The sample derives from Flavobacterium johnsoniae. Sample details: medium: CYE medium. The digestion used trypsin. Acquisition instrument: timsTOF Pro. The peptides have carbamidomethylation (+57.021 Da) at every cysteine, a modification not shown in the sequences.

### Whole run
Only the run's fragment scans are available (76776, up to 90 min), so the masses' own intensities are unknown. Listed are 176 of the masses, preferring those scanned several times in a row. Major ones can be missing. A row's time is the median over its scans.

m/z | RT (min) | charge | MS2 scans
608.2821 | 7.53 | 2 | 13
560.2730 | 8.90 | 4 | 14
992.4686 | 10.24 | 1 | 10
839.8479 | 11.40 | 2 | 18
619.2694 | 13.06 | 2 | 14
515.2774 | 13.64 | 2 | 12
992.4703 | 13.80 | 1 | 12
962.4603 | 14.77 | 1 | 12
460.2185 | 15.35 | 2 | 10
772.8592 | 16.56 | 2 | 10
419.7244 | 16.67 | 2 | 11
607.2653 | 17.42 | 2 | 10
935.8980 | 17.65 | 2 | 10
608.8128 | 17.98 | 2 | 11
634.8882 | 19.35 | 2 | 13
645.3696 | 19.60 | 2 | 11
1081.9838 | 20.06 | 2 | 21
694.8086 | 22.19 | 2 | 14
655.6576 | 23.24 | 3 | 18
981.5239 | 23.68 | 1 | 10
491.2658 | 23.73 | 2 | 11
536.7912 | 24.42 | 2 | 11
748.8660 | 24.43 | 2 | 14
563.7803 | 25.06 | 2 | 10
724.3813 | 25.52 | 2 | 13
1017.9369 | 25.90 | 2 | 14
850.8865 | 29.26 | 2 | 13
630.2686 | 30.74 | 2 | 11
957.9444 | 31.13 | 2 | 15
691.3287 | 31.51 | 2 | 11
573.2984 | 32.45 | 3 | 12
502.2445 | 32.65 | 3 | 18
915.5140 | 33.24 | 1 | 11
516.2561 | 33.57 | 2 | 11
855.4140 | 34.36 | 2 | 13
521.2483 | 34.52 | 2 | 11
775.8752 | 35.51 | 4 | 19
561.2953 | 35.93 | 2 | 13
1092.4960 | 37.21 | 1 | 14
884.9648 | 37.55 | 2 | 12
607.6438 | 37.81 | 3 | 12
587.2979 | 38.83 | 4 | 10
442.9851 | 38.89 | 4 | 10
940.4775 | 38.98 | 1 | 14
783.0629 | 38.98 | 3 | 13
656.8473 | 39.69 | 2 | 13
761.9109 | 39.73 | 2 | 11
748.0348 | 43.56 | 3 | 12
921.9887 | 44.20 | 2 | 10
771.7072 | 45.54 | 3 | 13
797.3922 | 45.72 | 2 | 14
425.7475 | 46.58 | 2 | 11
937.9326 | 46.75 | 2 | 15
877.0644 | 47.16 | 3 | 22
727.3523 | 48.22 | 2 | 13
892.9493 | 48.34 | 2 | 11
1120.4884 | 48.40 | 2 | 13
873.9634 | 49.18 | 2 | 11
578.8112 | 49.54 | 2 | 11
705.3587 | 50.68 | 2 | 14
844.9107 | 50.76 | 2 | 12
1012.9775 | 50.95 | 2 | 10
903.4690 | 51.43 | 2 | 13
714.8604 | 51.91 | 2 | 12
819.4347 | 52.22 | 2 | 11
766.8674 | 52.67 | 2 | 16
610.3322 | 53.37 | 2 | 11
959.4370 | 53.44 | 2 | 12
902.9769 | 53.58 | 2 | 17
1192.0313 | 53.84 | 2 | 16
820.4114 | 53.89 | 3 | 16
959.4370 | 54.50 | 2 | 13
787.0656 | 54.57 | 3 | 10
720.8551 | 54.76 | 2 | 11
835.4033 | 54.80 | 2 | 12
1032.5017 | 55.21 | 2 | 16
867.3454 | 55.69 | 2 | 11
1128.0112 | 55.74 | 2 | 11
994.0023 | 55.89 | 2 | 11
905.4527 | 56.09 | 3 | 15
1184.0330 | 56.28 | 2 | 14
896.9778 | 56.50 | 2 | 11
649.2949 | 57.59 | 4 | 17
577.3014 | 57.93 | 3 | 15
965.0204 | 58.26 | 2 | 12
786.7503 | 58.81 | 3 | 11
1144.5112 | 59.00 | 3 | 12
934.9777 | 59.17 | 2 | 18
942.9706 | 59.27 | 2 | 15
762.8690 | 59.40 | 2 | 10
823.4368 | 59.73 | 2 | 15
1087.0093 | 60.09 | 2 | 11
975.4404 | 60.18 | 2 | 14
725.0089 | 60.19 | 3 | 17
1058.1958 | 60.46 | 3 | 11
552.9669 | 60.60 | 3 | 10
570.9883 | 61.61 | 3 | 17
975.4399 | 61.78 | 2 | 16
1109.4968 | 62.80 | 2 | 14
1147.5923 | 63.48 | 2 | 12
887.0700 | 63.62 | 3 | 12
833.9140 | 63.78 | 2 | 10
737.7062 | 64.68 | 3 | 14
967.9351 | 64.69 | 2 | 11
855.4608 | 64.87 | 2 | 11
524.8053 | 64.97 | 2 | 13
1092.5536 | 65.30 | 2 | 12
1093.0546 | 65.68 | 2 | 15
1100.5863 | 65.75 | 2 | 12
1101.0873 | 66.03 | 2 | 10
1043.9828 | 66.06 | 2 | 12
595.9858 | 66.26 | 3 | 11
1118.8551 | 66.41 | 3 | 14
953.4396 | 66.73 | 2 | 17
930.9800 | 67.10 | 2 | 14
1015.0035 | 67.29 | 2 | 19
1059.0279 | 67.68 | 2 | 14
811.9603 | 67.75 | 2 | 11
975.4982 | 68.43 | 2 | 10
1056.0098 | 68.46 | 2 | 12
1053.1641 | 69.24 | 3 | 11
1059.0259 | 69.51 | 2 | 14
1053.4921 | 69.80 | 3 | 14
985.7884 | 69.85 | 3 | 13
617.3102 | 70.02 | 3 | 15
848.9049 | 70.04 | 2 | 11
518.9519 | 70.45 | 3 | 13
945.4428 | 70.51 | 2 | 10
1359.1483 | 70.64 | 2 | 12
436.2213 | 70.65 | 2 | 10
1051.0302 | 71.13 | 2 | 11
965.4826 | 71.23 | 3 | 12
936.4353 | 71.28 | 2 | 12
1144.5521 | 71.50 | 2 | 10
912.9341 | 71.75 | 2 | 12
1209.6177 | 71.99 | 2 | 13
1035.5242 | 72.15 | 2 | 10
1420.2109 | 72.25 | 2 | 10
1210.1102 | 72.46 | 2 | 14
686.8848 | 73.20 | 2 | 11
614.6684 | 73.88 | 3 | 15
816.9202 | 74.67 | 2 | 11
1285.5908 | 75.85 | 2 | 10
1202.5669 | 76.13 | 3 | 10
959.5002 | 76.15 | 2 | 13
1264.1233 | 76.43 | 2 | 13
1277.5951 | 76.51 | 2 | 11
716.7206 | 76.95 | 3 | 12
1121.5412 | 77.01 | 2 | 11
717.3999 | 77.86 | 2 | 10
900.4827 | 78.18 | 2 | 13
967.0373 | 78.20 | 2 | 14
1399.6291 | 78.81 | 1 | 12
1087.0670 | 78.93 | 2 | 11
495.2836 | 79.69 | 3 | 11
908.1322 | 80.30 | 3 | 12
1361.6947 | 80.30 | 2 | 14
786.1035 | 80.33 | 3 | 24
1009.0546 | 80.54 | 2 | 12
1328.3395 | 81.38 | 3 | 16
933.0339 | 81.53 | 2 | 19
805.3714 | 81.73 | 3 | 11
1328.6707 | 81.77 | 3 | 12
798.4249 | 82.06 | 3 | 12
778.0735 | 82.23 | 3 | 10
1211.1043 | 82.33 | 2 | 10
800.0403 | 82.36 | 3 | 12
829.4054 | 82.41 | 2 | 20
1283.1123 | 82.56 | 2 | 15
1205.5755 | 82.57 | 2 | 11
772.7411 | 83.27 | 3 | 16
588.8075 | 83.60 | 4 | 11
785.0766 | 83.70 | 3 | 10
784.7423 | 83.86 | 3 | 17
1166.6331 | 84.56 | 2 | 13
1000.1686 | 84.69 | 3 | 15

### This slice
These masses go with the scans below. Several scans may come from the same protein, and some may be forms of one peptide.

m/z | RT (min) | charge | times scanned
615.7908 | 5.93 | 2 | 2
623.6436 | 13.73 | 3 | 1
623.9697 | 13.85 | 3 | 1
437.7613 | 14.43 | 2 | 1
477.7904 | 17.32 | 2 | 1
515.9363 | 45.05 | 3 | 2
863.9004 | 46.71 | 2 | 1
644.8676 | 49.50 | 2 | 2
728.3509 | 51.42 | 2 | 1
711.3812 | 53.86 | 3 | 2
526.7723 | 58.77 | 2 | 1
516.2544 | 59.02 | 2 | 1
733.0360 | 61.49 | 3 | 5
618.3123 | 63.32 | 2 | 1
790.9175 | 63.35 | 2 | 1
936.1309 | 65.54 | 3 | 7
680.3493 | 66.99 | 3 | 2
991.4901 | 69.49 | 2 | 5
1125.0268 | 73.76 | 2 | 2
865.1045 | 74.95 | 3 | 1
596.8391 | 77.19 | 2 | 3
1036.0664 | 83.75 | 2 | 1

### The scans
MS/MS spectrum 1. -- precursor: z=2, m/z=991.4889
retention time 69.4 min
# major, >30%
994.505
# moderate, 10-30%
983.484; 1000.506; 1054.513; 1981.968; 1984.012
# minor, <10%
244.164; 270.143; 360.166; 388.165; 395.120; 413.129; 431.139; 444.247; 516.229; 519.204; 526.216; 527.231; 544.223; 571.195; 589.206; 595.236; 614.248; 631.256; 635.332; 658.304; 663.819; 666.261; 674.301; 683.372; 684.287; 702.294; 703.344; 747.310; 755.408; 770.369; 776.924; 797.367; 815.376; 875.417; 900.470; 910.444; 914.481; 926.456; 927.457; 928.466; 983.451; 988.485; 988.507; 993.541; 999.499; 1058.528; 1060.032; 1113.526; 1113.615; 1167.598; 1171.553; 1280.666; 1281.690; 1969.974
Peaks accounted for:
m/z 244.164: y2
m/z 413.129: b4-H2O
m/z 431.139: b4
m/z 444.247: y4
m/z 516.229: a5
m/z 526.216: b5-H2O
m/z 544.223: b5
m/z 631.256: b6
m/z 674.301: a7
m/z 683.372: y7
m/z 684.287: b7-H2O
m/z 702.294: b7
m/z 797.367: b8-H2O
m/z 815.376: b8
m/z 900.470: a9
m/z 910.444: b9-H2O
m/z 926.456: y10
m/z 928.466: b9
m/z 983.484: y11
m/z 999.499: b10
m/z 1054.513: y12
m/z 1167.598: y13
m/z 1981.968: parent
Sequence: EGEDISALLAGGDAPAAEAPK
Reliability: 99%

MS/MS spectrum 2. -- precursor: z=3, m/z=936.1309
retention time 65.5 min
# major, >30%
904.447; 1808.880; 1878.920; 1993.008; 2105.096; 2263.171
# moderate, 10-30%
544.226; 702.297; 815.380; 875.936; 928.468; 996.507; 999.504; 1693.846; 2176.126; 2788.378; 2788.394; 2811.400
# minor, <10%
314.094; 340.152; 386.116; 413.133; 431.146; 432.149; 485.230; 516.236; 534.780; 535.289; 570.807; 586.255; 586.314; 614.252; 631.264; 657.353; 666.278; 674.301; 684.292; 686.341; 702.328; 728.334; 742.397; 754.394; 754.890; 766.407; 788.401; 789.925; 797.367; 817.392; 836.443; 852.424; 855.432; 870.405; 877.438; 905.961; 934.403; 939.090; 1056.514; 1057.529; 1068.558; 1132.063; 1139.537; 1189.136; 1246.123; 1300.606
Against scan 1, this peptide measures about 824.41 Da heavier. The peaks in common include that scan's b4, b5, b6, b7, b8, b9 and b10. Moved by the same mass: scan 1's y2 to 1068.558 (y11 here), y12 to 1878.920 (y21 here).
Peaks accounted for:
m/z 413.133: b4-H2O
m/z 431.146: b4
m/z 534.780: y11++
m/z 544.226: b5
m/z 586.314: y6
m/z 631.264: b6
m/z 657.353: y7
m/z 674.301: a7
m/z 684.292: b7-H2O
m/z 702.297: b7
m/z 754.394: y16++
m/z 754.890: y16++ M+1
m/z 789.925: y17++
m/z 797.367: b8-H2O
m/z 815.380: b8
m/z 875.936: y19++
m/z 904.447: y20++
m/z 928.468: b9
m/z 996.507: y22++
m/z 999.504: b10
m/z 1056.514: b11
m/z 1068.558: y11
m/z 1246.123: y27++
m/z 1693.846: y18
m/z 1878.920: y21
m/z 2105.096: y23
m/z 2176.126: y24
m/z 2263.171: y25
Sequence: EGEDISALLAGGDAPAAEAPKADAPAAEAK
Reliability: 99%

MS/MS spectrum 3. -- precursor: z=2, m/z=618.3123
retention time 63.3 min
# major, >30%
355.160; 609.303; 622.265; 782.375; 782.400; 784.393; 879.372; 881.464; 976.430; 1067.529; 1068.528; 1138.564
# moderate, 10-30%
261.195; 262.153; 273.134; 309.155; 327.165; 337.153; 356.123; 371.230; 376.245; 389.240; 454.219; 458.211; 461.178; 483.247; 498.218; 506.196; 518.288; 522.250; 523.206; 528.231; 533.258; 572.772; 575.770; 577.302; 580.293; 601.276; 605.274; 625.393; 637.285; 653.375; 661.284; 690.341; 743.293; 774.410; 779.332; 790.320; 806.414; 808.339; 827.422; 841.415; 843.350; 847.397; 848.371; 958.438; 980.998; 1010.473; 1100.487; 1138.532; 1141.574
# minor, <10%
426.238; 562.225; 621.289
Peaks accounted for:
m/z 327.165: a4
m/z 337.153: b4-H2O
m/z 355.160: b4
m/z 371.230: y3-H2O
m/z 389.240: y3
m/z 518.288: y4
m/z 523.206: internal YTEE
m/z 609.303: parent-H2O++
m/z 782.400: y6
m/z 881.464: y7
m/z 976.430: b9
m/z 1067.529: y9
m/z 1068.528: y9 M+1
m/z 1138.564: y10
Sequence: PAGEVYTEEIK
Reliability: 99%

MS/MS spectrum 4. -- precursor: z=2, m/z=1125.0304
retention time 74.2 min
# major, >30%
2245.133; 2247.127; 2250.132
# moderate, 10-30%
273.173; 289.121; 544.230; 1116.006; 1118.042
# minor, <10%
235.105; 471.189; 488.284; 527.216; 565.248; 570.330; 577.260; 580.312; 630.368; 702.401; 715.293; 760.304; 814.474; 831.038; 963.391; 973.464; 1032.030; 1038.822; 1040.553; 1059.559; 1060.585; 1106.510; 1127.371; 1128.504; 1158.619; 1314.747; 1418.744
Peaks accounted for:
m/z 488.284: y4
m/z 527.216: b5-NH3
m/z 544.230: b5
m/z 630.368: y6
m/z 760.304: b7
m/z 814.474: y8
m/z 973.464: y18-NH3++
m/z 1059.559: y10
m/z 1116.006: parent-H2O++
m/z 1158.619: y11
Sequence: ATNQEDTAMEVNMIAAAEIAR
Reliability: 90%

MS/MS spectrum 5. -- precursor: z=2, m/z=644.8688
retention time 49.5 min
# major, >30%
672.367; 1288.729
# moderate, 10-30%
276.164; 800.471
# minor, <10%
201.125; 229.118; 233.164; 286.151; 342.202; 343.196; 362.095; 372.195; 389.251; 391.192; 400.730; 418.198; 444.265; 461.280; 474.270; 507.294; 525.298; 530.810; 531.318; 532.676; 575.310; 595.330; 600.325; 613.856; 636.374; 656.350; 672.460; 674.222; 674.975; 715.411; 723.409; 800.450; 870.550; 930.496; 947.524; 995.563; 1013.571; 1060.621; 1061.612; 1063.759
Peaks accounted for:
m/z 201.125: a2
m/z 229.118: b2
m/z 276.164: y2
m/z 342.202: b3
m/z 391.192: y3
m/z 400.730: y7++
m/z 474.270: y8++
m/z 507.294: b9++
m/z 530.810: y9++
m/z 575.310: y5
m/z 595.330: y10++
m/z 672.367: y6
m/z 800.471: y7
m/z 930.496: y8-NH3
m/z 947.524: y8
m/z 995.563: b9-H2O
m/z 1013.571: b9
m/z 1060.621: y9
m/z 1288.729: parent
Sequence: VEIFKPAIDTR
Reliability: 99%

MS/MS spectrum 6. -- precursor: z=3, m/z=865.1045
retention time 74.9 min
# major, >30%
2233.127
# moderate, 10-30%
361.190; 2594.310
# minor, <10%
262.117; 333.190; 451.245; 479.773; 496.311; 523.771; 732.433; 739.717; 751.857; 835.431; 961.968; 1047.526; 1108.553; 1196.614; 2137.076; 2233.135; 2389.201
Peaks accounted for:
m/z 262.117: b3
m/z 333.190: a4
m/z 361.190: b4
m/z 496.311: internal PTLIA
m/z 523.771: y10++
m/z 835.431: y8
m/z 1108.553: y21-NH3++
m/z 2233.127: y21
m/z 2389.201: y23
Sequence: GFGVPTLIAVHPENDPNGFGLDQAK
Reliability: 60%

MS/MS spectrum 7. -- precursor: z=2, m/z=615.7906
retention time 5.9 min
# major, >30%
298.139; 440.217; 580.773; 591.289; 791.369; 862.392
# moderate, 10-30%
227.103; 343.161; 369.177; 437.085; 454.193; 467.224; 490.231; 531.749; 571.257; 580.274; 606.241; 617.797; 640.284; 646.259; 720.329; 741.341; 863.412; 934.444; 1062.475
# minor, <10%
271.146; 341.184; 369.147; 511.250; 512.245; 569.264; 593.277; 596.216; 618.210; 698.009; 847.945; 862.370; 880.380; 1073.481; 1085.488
Peaks accounted for:
m/z 227.103: internal PE
m/z 298.139: b3
m/z 341.184: a4
m/z 343.161: internal EAAA
m/z 369.177: b4
m/z 440.217: b5
m/z 467.224: y10++
m/z 490.231: y5
m/z 511.250: b6
m/z 531.749: y11++
m/z 571.257: y12-H2O++
m/z 580.274: y12++
m/z 591.289: y6
m/z 640.284: b7
m/z 720.329: y7
m/z 741.341: b8
m/z 791.369: y8
m/z 862.392: y9
m/z 1062.475: y11
Sequence: APEAAAETSNGGR
Reliability: 99%

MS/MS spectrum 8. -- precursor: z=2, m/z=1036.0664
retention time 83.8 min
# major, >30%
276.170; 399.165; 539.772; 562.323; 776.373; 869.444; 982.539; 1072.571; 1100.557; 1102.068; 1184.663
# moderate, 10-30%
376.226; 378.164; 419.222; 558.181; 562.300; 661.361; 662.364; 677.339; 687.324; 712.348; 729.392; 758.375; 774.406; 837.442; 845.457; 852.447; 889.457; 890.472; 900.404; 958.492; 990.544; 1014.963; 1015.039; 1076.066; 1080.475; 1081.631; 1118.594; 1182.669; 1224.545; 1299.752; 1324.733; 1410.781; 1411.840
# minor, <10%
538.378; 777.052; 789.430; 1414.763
Peaks accounted for:
m/z 378.164: internal FTE
m/z 399.165: internal PWD
m/z 419.222: b4
m/z 661.361: b6
m/z 758.375: b7-H2O
m/z 776.373: b7
m/z 869.444: y7
m/z 889.457: b8
m/z 982.539: y8
m/z 1182.669: y10
m/z 1184.663: b11-H2O
m/z 1410.781: y12
Sequence: VAFTELDITVLPNPWDLK
Reliability: 90%

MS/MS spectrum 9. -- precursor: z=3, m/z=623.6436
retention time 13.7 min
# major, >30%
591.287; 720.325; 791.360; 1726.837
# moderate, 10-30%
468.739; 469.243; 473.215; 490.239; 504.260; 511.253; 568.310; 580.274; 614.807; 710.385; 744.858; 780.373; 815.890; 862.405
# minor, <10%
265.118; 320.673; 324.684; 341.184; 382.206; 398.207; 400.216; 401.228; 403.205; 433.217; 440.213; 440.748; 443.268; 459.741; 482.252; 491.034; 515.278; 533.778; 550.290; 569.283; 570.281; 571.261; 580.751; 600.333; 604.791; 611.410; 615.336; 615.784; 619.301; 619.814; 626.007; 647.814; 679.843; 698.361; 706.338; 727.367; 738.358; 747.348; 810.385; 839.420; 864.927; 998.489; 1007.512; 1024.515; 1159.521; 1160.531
Relative to scan 7, this peptide measures about 638.34 Da heavier. The peaks in common include that scan's y5, y6, y7, y8, y9 and y12++. Shifted by that mass: scan 7's b4 to 1007.512 (b11 here).
Peaks accounted for:
m/z 382.206: b5
m/z 400.216: internal AAEK
m/z 403.205: y4
m/z 440.213: internal PEAAA
m/z 459.741: b10-H2O++
m/z 468.739: b10++
m/z 473.215: y5-NH3
m/z 490.239: y5
m/z 504.260: b11++
m/z 511.253: b6
m/z 568.310: internal PAAEKA
m/z 571.261: y12-H2O++
m/z 580.274: y12++
m/z 591.287: y6
m/z 615.784: y13++
m/z 679.843: y14++
m/z 710.385: b8
m/z 720.325: y7
m/z 791.360: y8
m/z 810.385: b18-H2O++
m/z 862.405: y9
m/z 1007.512: b11
m/z 1159.521: y12
m/z 1160.531: y12 M+1
m/z 1726.837: y18
Sequence: AAPAAEKAPEAAAETSNGGR
Reliability: 99%

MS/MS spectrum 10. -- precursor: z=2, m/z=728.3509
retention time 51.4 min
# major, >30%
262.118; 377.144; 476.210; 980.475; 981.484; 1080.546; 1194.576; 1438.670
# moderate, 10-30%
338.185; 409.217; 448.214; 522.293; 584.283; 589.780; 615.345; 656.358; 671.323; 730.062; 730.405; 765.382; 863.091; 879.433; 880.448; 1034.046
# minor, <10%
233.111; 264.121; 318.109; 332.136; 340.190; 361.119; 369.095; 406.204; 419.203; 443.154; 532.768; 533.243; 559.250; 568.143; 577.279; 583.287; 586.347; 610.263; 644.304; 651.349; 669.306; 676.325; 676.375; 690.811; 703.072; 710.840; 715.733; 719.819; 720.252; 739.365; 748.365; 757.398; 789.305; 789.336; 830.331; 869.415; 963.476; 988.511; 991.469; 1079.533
Peaks accounted for: none
Sequence: no reliable match

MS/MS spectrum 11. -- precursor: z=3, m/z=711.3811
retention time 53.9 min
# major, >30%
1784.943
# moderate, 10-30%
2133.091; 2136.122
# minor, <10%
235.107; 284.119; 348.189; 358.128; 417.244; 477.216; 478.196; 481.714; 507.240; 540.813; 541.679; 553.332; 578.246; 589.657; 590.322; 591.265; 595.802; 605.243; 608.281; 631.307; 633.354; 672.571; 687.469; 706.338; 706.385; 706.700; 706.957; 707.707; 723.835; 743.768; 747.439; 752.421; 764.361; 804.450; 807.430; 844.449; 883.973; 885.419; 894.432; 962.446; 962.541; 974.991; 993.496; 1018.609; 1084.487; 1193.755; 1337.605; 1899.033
Peaks accounted for: none
Sequence: unknown

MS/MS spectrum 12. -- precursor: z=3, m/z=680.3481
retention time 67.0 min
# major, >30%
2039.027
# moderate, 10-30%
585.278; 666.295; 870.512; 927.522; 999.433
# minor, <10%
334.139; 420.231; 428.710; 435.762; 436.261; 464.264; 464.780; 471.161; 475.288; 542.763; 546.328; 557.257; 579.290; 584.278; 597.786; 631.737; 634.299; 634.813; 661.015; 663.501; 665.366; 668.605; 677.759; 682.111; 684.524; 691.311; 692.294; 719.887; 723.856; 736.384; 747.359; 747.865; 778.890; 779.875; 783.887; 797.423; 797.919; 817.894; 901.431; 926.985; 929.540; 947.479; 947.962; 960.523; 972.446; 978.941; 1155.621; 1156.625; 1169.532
Peaks accounted for:
m/z 334.139: b3
m/z 435.762: y8++
m/z 464.264: y9++
m/z 475.288: y4
m/z 546.328: y5
m/z 584.278: b5
m/z 585.278: b10++
m/z 747.359: b6
m/z 817.894: b15-NH3++
m/z 870.512: y8
m/z 926.985: y16++
m/z 927.522: y9
m/z 999.433: b8
m/z 1155.621: y11
m/z 1156.625: y11 M+1
m/z 1169.532: b10
m/z 2039.027: parent
Sequence: DAFLHYHDLGPNLASQLK
Reliability: 99%

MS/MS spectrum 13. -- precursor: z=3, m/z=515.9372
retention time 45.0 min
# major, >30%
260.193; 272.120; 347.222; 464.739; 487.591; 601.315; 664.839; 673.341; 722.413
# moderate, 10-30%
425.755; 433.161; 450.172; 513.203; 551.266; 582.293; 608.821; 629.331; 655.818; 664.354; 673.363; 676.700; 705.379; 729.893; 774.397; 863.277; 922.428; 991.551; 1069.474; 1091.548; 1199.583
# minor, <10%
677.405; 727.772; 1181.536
Peaks accounted for:
m/z 260.193: y2
m/z 425.755: y7++
m/z 608.821: y10++
m/z 664.839: y11-NH3++
m/z 673.341: y11++
m/z 705.379: y6-NH3
m/z 722.413: y6
m/z 729.893: y12++
m/z 1181.536: b10-H2O
m/z 1199.583: b10
Sequence: SIEDNHKIDFSLK
Reliability: 99%

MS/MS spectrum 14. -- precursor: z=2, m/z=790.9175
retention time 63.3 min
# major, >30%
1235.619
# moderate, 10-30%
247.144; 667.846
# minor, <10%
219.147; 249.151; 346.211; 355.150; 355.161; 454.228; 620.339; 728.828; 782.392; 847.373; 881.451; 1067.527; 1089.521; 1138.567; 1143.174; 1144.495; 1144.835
Compared with scan 3, the neutral mass is about 345.21 Da heavier. Shared peaks include scan 3's y6, y9 and y10.
Peaks accounted for:
m/z 219.147: a2
m/z 247.144: b2
m/z 346.211: b3
m/z 355.161: internal PAGE
m/z 454.228: internal PAGEV
m/z 667.846: y12++
m/z 782.392: y6
m/z 1067.527: y9
m/z 1138.567: y10
m/z 1235.619: y11
Sequence: VFVPAGEVYTEEIK
Reliability: 90%

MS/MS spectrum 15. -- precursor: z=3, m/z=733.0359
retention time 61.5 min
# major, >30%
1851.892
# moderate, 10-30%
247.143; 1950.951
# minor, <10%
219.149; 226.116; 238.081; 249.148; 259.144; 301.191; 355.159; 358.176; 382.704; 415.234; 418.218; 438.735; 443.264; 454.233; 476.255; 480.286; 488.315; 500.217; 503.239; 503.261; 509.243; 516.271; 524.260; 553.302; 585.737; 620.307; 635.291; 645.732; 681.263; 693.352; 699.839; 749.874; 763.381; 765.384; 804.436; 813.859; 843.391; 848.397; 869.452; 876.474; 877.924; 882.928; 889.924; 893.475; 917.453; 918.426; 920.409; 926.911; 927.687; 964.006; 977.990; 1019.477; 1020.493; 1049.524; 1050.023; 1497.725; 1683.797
Against scan 14, the neutral mass is about 616.27 Da heavier. Recurring here: scan 14's b2. Shifted by that mass: scan 14's y9 to 1683.797 (y14 here), y11 to 1851.892 (y16 here).
Peaks accounted for:
m/z 219.149: a2
m/z 226.116: internal PAG
m/z 247.143: b2
m/z 355.159: internal PAGE
m/z 415.234: internal FVPA
m/z 438.735: y7++
m/z 443.264: b4
m/z 503.239: y4-H2O
m/z 503.261: y8++
m/z 635.291: y5
m/z 699.839: y11++
m/z 763.381: y6
m/z 876.474: y7
m/z 877.924: y15++
m/z 917.453: y16-H2O++
m/z 1049.524: y18++
m/z 1050.023: y18++ M+1
m/z 1497.725: y12
m/z 1683.797: y14
m/z 1851.892: y16
m/z 1950.951: y17
Sequence: VFVPAGEVYTEEIKNSQMR
Reliability: 99%

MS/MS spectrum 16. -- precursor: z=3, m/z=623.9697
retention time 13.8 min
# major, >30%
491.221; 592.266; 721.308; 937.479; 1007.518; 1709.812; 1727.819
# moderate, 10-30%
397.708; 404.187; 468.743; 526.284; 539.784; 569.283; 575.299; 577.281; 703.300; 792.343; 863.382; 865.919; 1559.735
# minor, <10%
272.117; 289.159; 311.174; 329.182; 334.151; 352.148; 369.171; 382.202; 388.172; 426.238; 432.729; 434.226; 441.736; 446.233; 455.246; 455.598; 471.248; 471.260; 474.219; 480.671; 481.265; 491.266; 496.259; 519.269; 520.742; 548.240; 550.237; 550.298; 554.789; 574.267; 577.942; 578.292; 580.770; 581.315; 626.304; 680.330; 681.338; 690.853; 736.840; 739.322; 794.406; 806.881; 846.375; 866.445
Compared with scan 9, the neutral mass is about 0.98 Da heavier. The peaks in common include scan 9's b5, b10++ and b11. Shifted by that mass: scan 9's y4 to 404.187, y5 to 491.221, y6 to 592.266, y7 to 721.308, y8 to 792.343.
Peaks accounted for:
m/z 289.159: y3
m/z 311.174: b4
m/z 329.182: internal AEK
m/z 352.148: y7-H2O++
m/z 382.202: b5
m/z 404.187: y4
m/z 468.743: b10++
m/z 491.221: y5
m/z 539.784: b12++
m/z 574.267: y6-H2O
m/z 575.299: b13++
m/z 580.770: y12++
m/z 592.266: y6
m/z 680.330: y14++
m/z 681.338: b15-H2O++
m/z 703.300: y7-H2O
m/z 721.308: y7
m/z 792.343: y8
m/z 806.881: y17-H2O++
m/z 846.375: y9-NH3
m/z 863.382: y9
m/z 1007.518: b11
m/z 1559.735: y16
m/z 1709.812: y18-H2O
m/z 1727.819: y18
Sequence: AAPAAEKAPEAAAETSN[Deamidated]GGR
Reliability: 98%

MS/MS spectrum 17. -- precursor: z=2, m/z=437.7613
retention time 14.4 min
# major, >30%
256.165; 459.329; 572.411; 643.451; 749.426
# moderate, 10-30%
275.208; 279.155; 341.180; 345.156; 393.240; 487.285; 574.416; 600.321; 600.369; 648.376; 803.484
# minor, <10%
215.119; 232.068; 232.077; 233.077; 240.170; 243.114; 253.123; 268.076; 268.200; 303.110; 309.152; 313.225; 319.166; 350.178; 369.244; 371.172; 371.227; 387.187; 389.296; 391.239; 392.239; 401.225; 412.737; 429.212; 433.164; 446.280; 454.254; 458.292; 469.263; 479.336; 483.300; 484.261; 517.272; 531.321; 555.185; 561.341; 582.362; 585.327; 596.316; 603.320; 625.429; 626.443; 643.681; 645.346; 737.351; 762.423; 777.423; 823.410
Peaks accounted for:
m/z 232.077: b2
m/z 256.165: internal ALA
m/z 275.208: y2
m/z 303.110: b3
m/z 313.225: internal ALK
m/z 459.329: y4
m/z 572.411: y5
m/z 600.321: b6
m/z 643.451: y6
m/z 803.484: y7
Sequence: ACALALKK
Reliability: 99%

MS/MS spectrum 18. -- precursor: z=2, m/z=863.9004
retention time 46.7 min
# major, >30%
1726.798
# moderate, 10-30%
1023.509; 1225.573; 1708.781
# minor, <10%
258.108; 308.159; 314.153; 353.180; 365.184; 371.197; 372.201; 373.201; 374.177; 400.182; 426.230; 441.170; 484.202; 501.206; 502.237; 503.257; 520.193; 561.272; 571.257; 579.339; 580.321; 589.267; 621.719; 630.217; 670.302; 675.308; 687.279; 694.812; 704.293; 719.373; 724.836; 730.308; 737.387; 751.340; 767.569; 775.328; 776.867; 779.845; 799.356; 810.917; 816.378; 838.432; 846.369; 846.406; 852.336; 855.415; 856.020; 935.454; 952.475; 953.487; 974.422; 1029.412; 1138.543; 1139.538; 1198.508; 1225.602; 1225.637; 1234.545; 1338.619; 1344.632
Peaks accounted for:
m/z 258.108: internal GAE
m/z 353.180: b4-H2O
m/z 365.184: y3
m/z 371.197: b4
m/z 502.237: b5
m/z 503.257: y10-H2O++
m/z 561.272: a6
m/z 571.257: b6-H2O
m/z 589.267: b6
m/z 670.302: y13-NH3++
m/z 704.293: b7
m/z 719.373: y7-H2O
m/z 737.387: y7
m/z 775.328: b8
m/z 838.432: y8
m/z 935.454: y9-NH3
m/z 952.475: y9
m/z 1023.509: y10
m/z 1138.543: y11
m/z 1225.573: y12
m/z 1338.619: y13-H2O
m/z 1726.798: parent
Sequence: LGAEMSDANTGTTLMSK
Reliability: 99%

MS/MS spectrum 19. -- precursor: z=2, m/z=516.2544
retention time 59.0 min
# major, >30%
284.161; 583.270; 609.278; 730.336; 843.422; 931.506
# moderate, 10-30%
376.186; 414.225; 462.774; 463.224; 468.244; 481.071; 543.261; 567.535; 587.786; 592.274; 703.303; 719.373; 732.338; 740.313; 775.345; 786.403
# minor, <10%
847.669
Peaks accounted for:
m/z 284.161: b3-H2O
m/z 376.186: internal LFD
m/z 468.244: y4
m/z 583.270: y5
m/z 730.336: y6
m/z 843.422: y7
Sequence: STLFDSFSK
Reliability: 99%

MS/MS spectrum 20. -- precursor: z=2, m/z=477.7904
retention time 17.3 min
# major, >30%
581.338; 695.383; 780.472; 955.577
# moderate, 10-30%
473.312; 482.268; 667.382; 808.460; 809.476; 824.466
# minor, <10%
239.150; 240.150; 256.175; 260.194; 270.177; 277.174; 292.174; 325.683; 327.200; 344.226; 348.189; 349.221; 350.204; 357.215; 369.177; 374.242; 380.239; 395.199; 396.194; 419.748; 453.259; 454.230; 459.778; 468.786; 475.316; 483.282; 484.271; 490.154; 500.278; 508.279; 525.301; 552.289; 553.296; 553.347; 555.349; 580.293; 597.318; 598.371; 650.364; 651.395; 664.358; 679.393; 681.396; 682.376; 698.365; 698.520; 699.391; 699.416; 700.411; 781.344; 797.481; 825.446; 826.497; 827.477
Peaks accounted for:
m/z 239.150: b2-NH3
m/z 256.175: b2
m/z 260.194: y2
m/z 327.200: internal VNI
m/z 348.189: b6++
m/z 350.204: y6++
m/z 357.215: y3-NH3
m/z 374.242: y3
m/z 419.748: y7-NH3++
m/z 468.786: parent-H2O++
m/z 473.312: y4
m/z 482.268: b4
m/z 553.296: internal PEVNI
m/z 553.347: a5
m/z 581.338: b5
m/z 667.382: a6
m/z 681.396: y6-H2O
m/z 682.376: y6-NH3
m/z 695.383: b6
m/z 699.416: y6
m/z 780.472: a7
m/z 808.460: b7
Sequence: VRPEVNIK
Reliability: 98%

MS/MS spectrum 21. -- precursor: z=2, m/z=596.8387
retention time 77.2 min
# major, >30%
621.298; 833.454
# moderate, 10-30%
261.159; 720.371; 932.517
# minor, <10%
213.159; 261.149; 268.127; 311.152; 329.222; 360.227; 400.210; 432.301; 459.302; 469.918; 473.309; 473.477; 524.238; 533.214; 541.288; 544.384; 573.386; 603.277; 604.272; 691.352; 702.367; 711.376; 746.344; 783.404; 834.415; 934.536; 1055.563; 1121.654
Peaks accounted for:
m/z 213.159: internal IV
m/z 261.159: b2
m/z 311.152: y5++
m/z 360.227: b3
m/z 473.309: b4
m/z 524.238: y4
m/z 604.272: y5-NH3
m/z 621.298: y5
m/z 720.371: y6
m/z 833.454: y7
m/z 932.517: y8
Sequence: FIVLVPFSDR
Reliability: 99%

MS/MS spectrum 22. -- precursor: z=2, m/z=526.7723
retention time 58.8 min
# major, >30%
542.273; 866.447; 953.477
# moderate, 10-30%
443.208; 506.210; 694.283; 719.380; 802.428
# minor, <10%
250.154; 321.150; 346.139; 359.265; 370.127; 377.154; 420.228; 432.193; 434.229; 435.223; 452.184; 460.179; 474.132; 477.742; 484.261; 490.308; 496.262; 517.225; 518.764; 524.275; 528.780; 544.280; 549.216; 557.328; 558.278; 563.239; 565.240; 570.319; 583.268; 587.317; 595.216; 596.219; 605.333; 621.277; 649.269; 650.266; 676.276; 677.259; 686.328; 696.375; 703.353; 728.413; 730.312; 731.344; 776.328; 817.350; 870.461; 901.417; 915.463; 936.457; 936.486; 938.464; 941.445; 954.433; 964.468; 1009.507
Peaks accounted for:
m/z 359.265: y3
m/z 490.308: y4
m/z 563.239: b5
m/z 587.317: y5-H2O
m/z 605.333: y5
m/z 676.276: b6-H2O
m/z 677.259: b6-NH3
m/z 694.283: b6
m/z 719.380: y6
m/z 776.328: b7-NH3
m/z 866.447: y7
m/z 936.457: y8-NH3
m/z 953.477: y8
Sequence: VSFNDMVIK
Reliability: 90%

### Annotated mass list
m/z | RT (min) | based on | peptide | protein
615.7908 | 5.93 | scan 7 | APEAAAETSNGGR | Dihydrolipoamide acetyltransferase component of pyruvate dehydrogenase complex (A5FJN7)
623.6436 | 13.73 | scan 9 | AAPAAEKAPEAAAETSNGGR | Dihydrolipoamide acetyltransferase component of pyruvate dehydrogenase complex (A5FJN7)
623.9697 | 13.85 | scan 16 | AAPAAEKAPEAAAETSN[Deamidated]GGR | Dihydrolipoamide acetyltransferase component of pyruvate dehydrogenase complex (A5FJN7)
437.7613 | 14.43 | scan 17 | ACALALKK | Dihydrolipoamide acetyltransferase component of pyruvate dehydrogenase complex (A5FJN7)
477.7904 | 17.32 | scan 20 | VRPEVNIK | Ribonuclease G (A0A1M5GG77)
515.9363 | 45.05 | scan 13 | SIEDNHKIDFSLK | Predicted ABC-type ATPase (A0A1M5W5T4)
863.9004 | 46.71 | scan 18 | LGAEMSDANTGTTLMSK | Amino acid/peptide transporter (A5FK09)
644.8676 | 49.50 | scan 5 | VEIFKPAIDTR | tdk
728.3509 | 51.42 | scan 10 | not assigned | -
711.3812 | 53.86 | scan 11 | not assigned | -
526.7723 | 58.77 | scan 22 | VSFNDMVIK | Dihydrolipoamide acetyltransferase component of pyruvate dehydrogenase complex (A5FJN7)
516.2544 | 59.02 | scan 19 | STLFDSFSK | Predicted ABC-type ATPase (A0A1M5W5T4)
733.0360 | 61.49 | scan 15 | VFVPAGEVYTEEIKNSQMR | Dihydrolipoamide acetyltransferase component of pyruvate dehydrogenase complex (A5FJN7)
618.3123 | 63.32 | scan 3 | PAGEVYTEEIK | Dihydrolipoamide acetyltransferase component of pyruvate dehydrogenase complex (A5FJN7)
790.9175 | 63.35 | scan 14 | VFVPAGEVYTEEIK | Dihydrolipoamide acetyltransferase component of pyruvate dehydrogenase complex (A5FJN7)
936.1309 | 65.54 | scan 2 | EGEDISALLAGGDAPAAEAPKADAPAAEAK | Dihydrolipoamide acetyltransferase component of pyruvate dehydrogenase complex (A5FJN7)
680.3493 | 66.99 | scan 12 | DAFLHYHDLGPNLASQLK | Ribonuclease G (A0A1M5GG77)
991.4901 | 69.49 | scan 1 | EGEDISALLAGGDAPAAEAPK | Dihydrolipoamide acetyltransferase component of pyruvate dehydrogenase complex (A5FJN7)
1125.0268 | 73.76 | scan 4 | ATNQEDTAMEVNMIAAAEIAR | Ribonuclease G (A0A1M5GG77)
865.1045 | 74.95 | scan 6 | GFGVPTLIAVHPENDPNGFGLDQAK (uncertain) | ilvC, if the peptide is right
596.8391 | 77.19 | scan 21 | FIVLVPFSDR | Ribonuclease G (A0A1M5GG77)
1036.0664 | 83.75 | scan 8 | VAFTELDITVLPNPWDLK | Beta-xylanase (A0A1M5W1K5)

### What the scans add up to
- Scans 1, 2, 3, 7, 9, 14, 15, 16, 17 and 22: 9 peptides of Dihydrolipoamide acetyltransferase component of pyruvate dehydrogenase complex (Fjoh_1552, A5FJN7). These scans cover residues 79-108, 229-248, 313-331 and 374-390 of its 545 residues.
- Scans 4, 12, 20 and 21: 4 peptides of Ribonuclease G (SAMN05444388_101402, A0A1M5GG77). These scans cover residues 94-111, 177-186, 363-383 and 443-450 of its 543 residues.
- Scans 13 and 19: 2 peptides of Predicted ABC-type ATPase (SAMN05444388_12332, A0A1M5W5T4). These scans cover residues 18-26 and 79-91 of its 247 residues.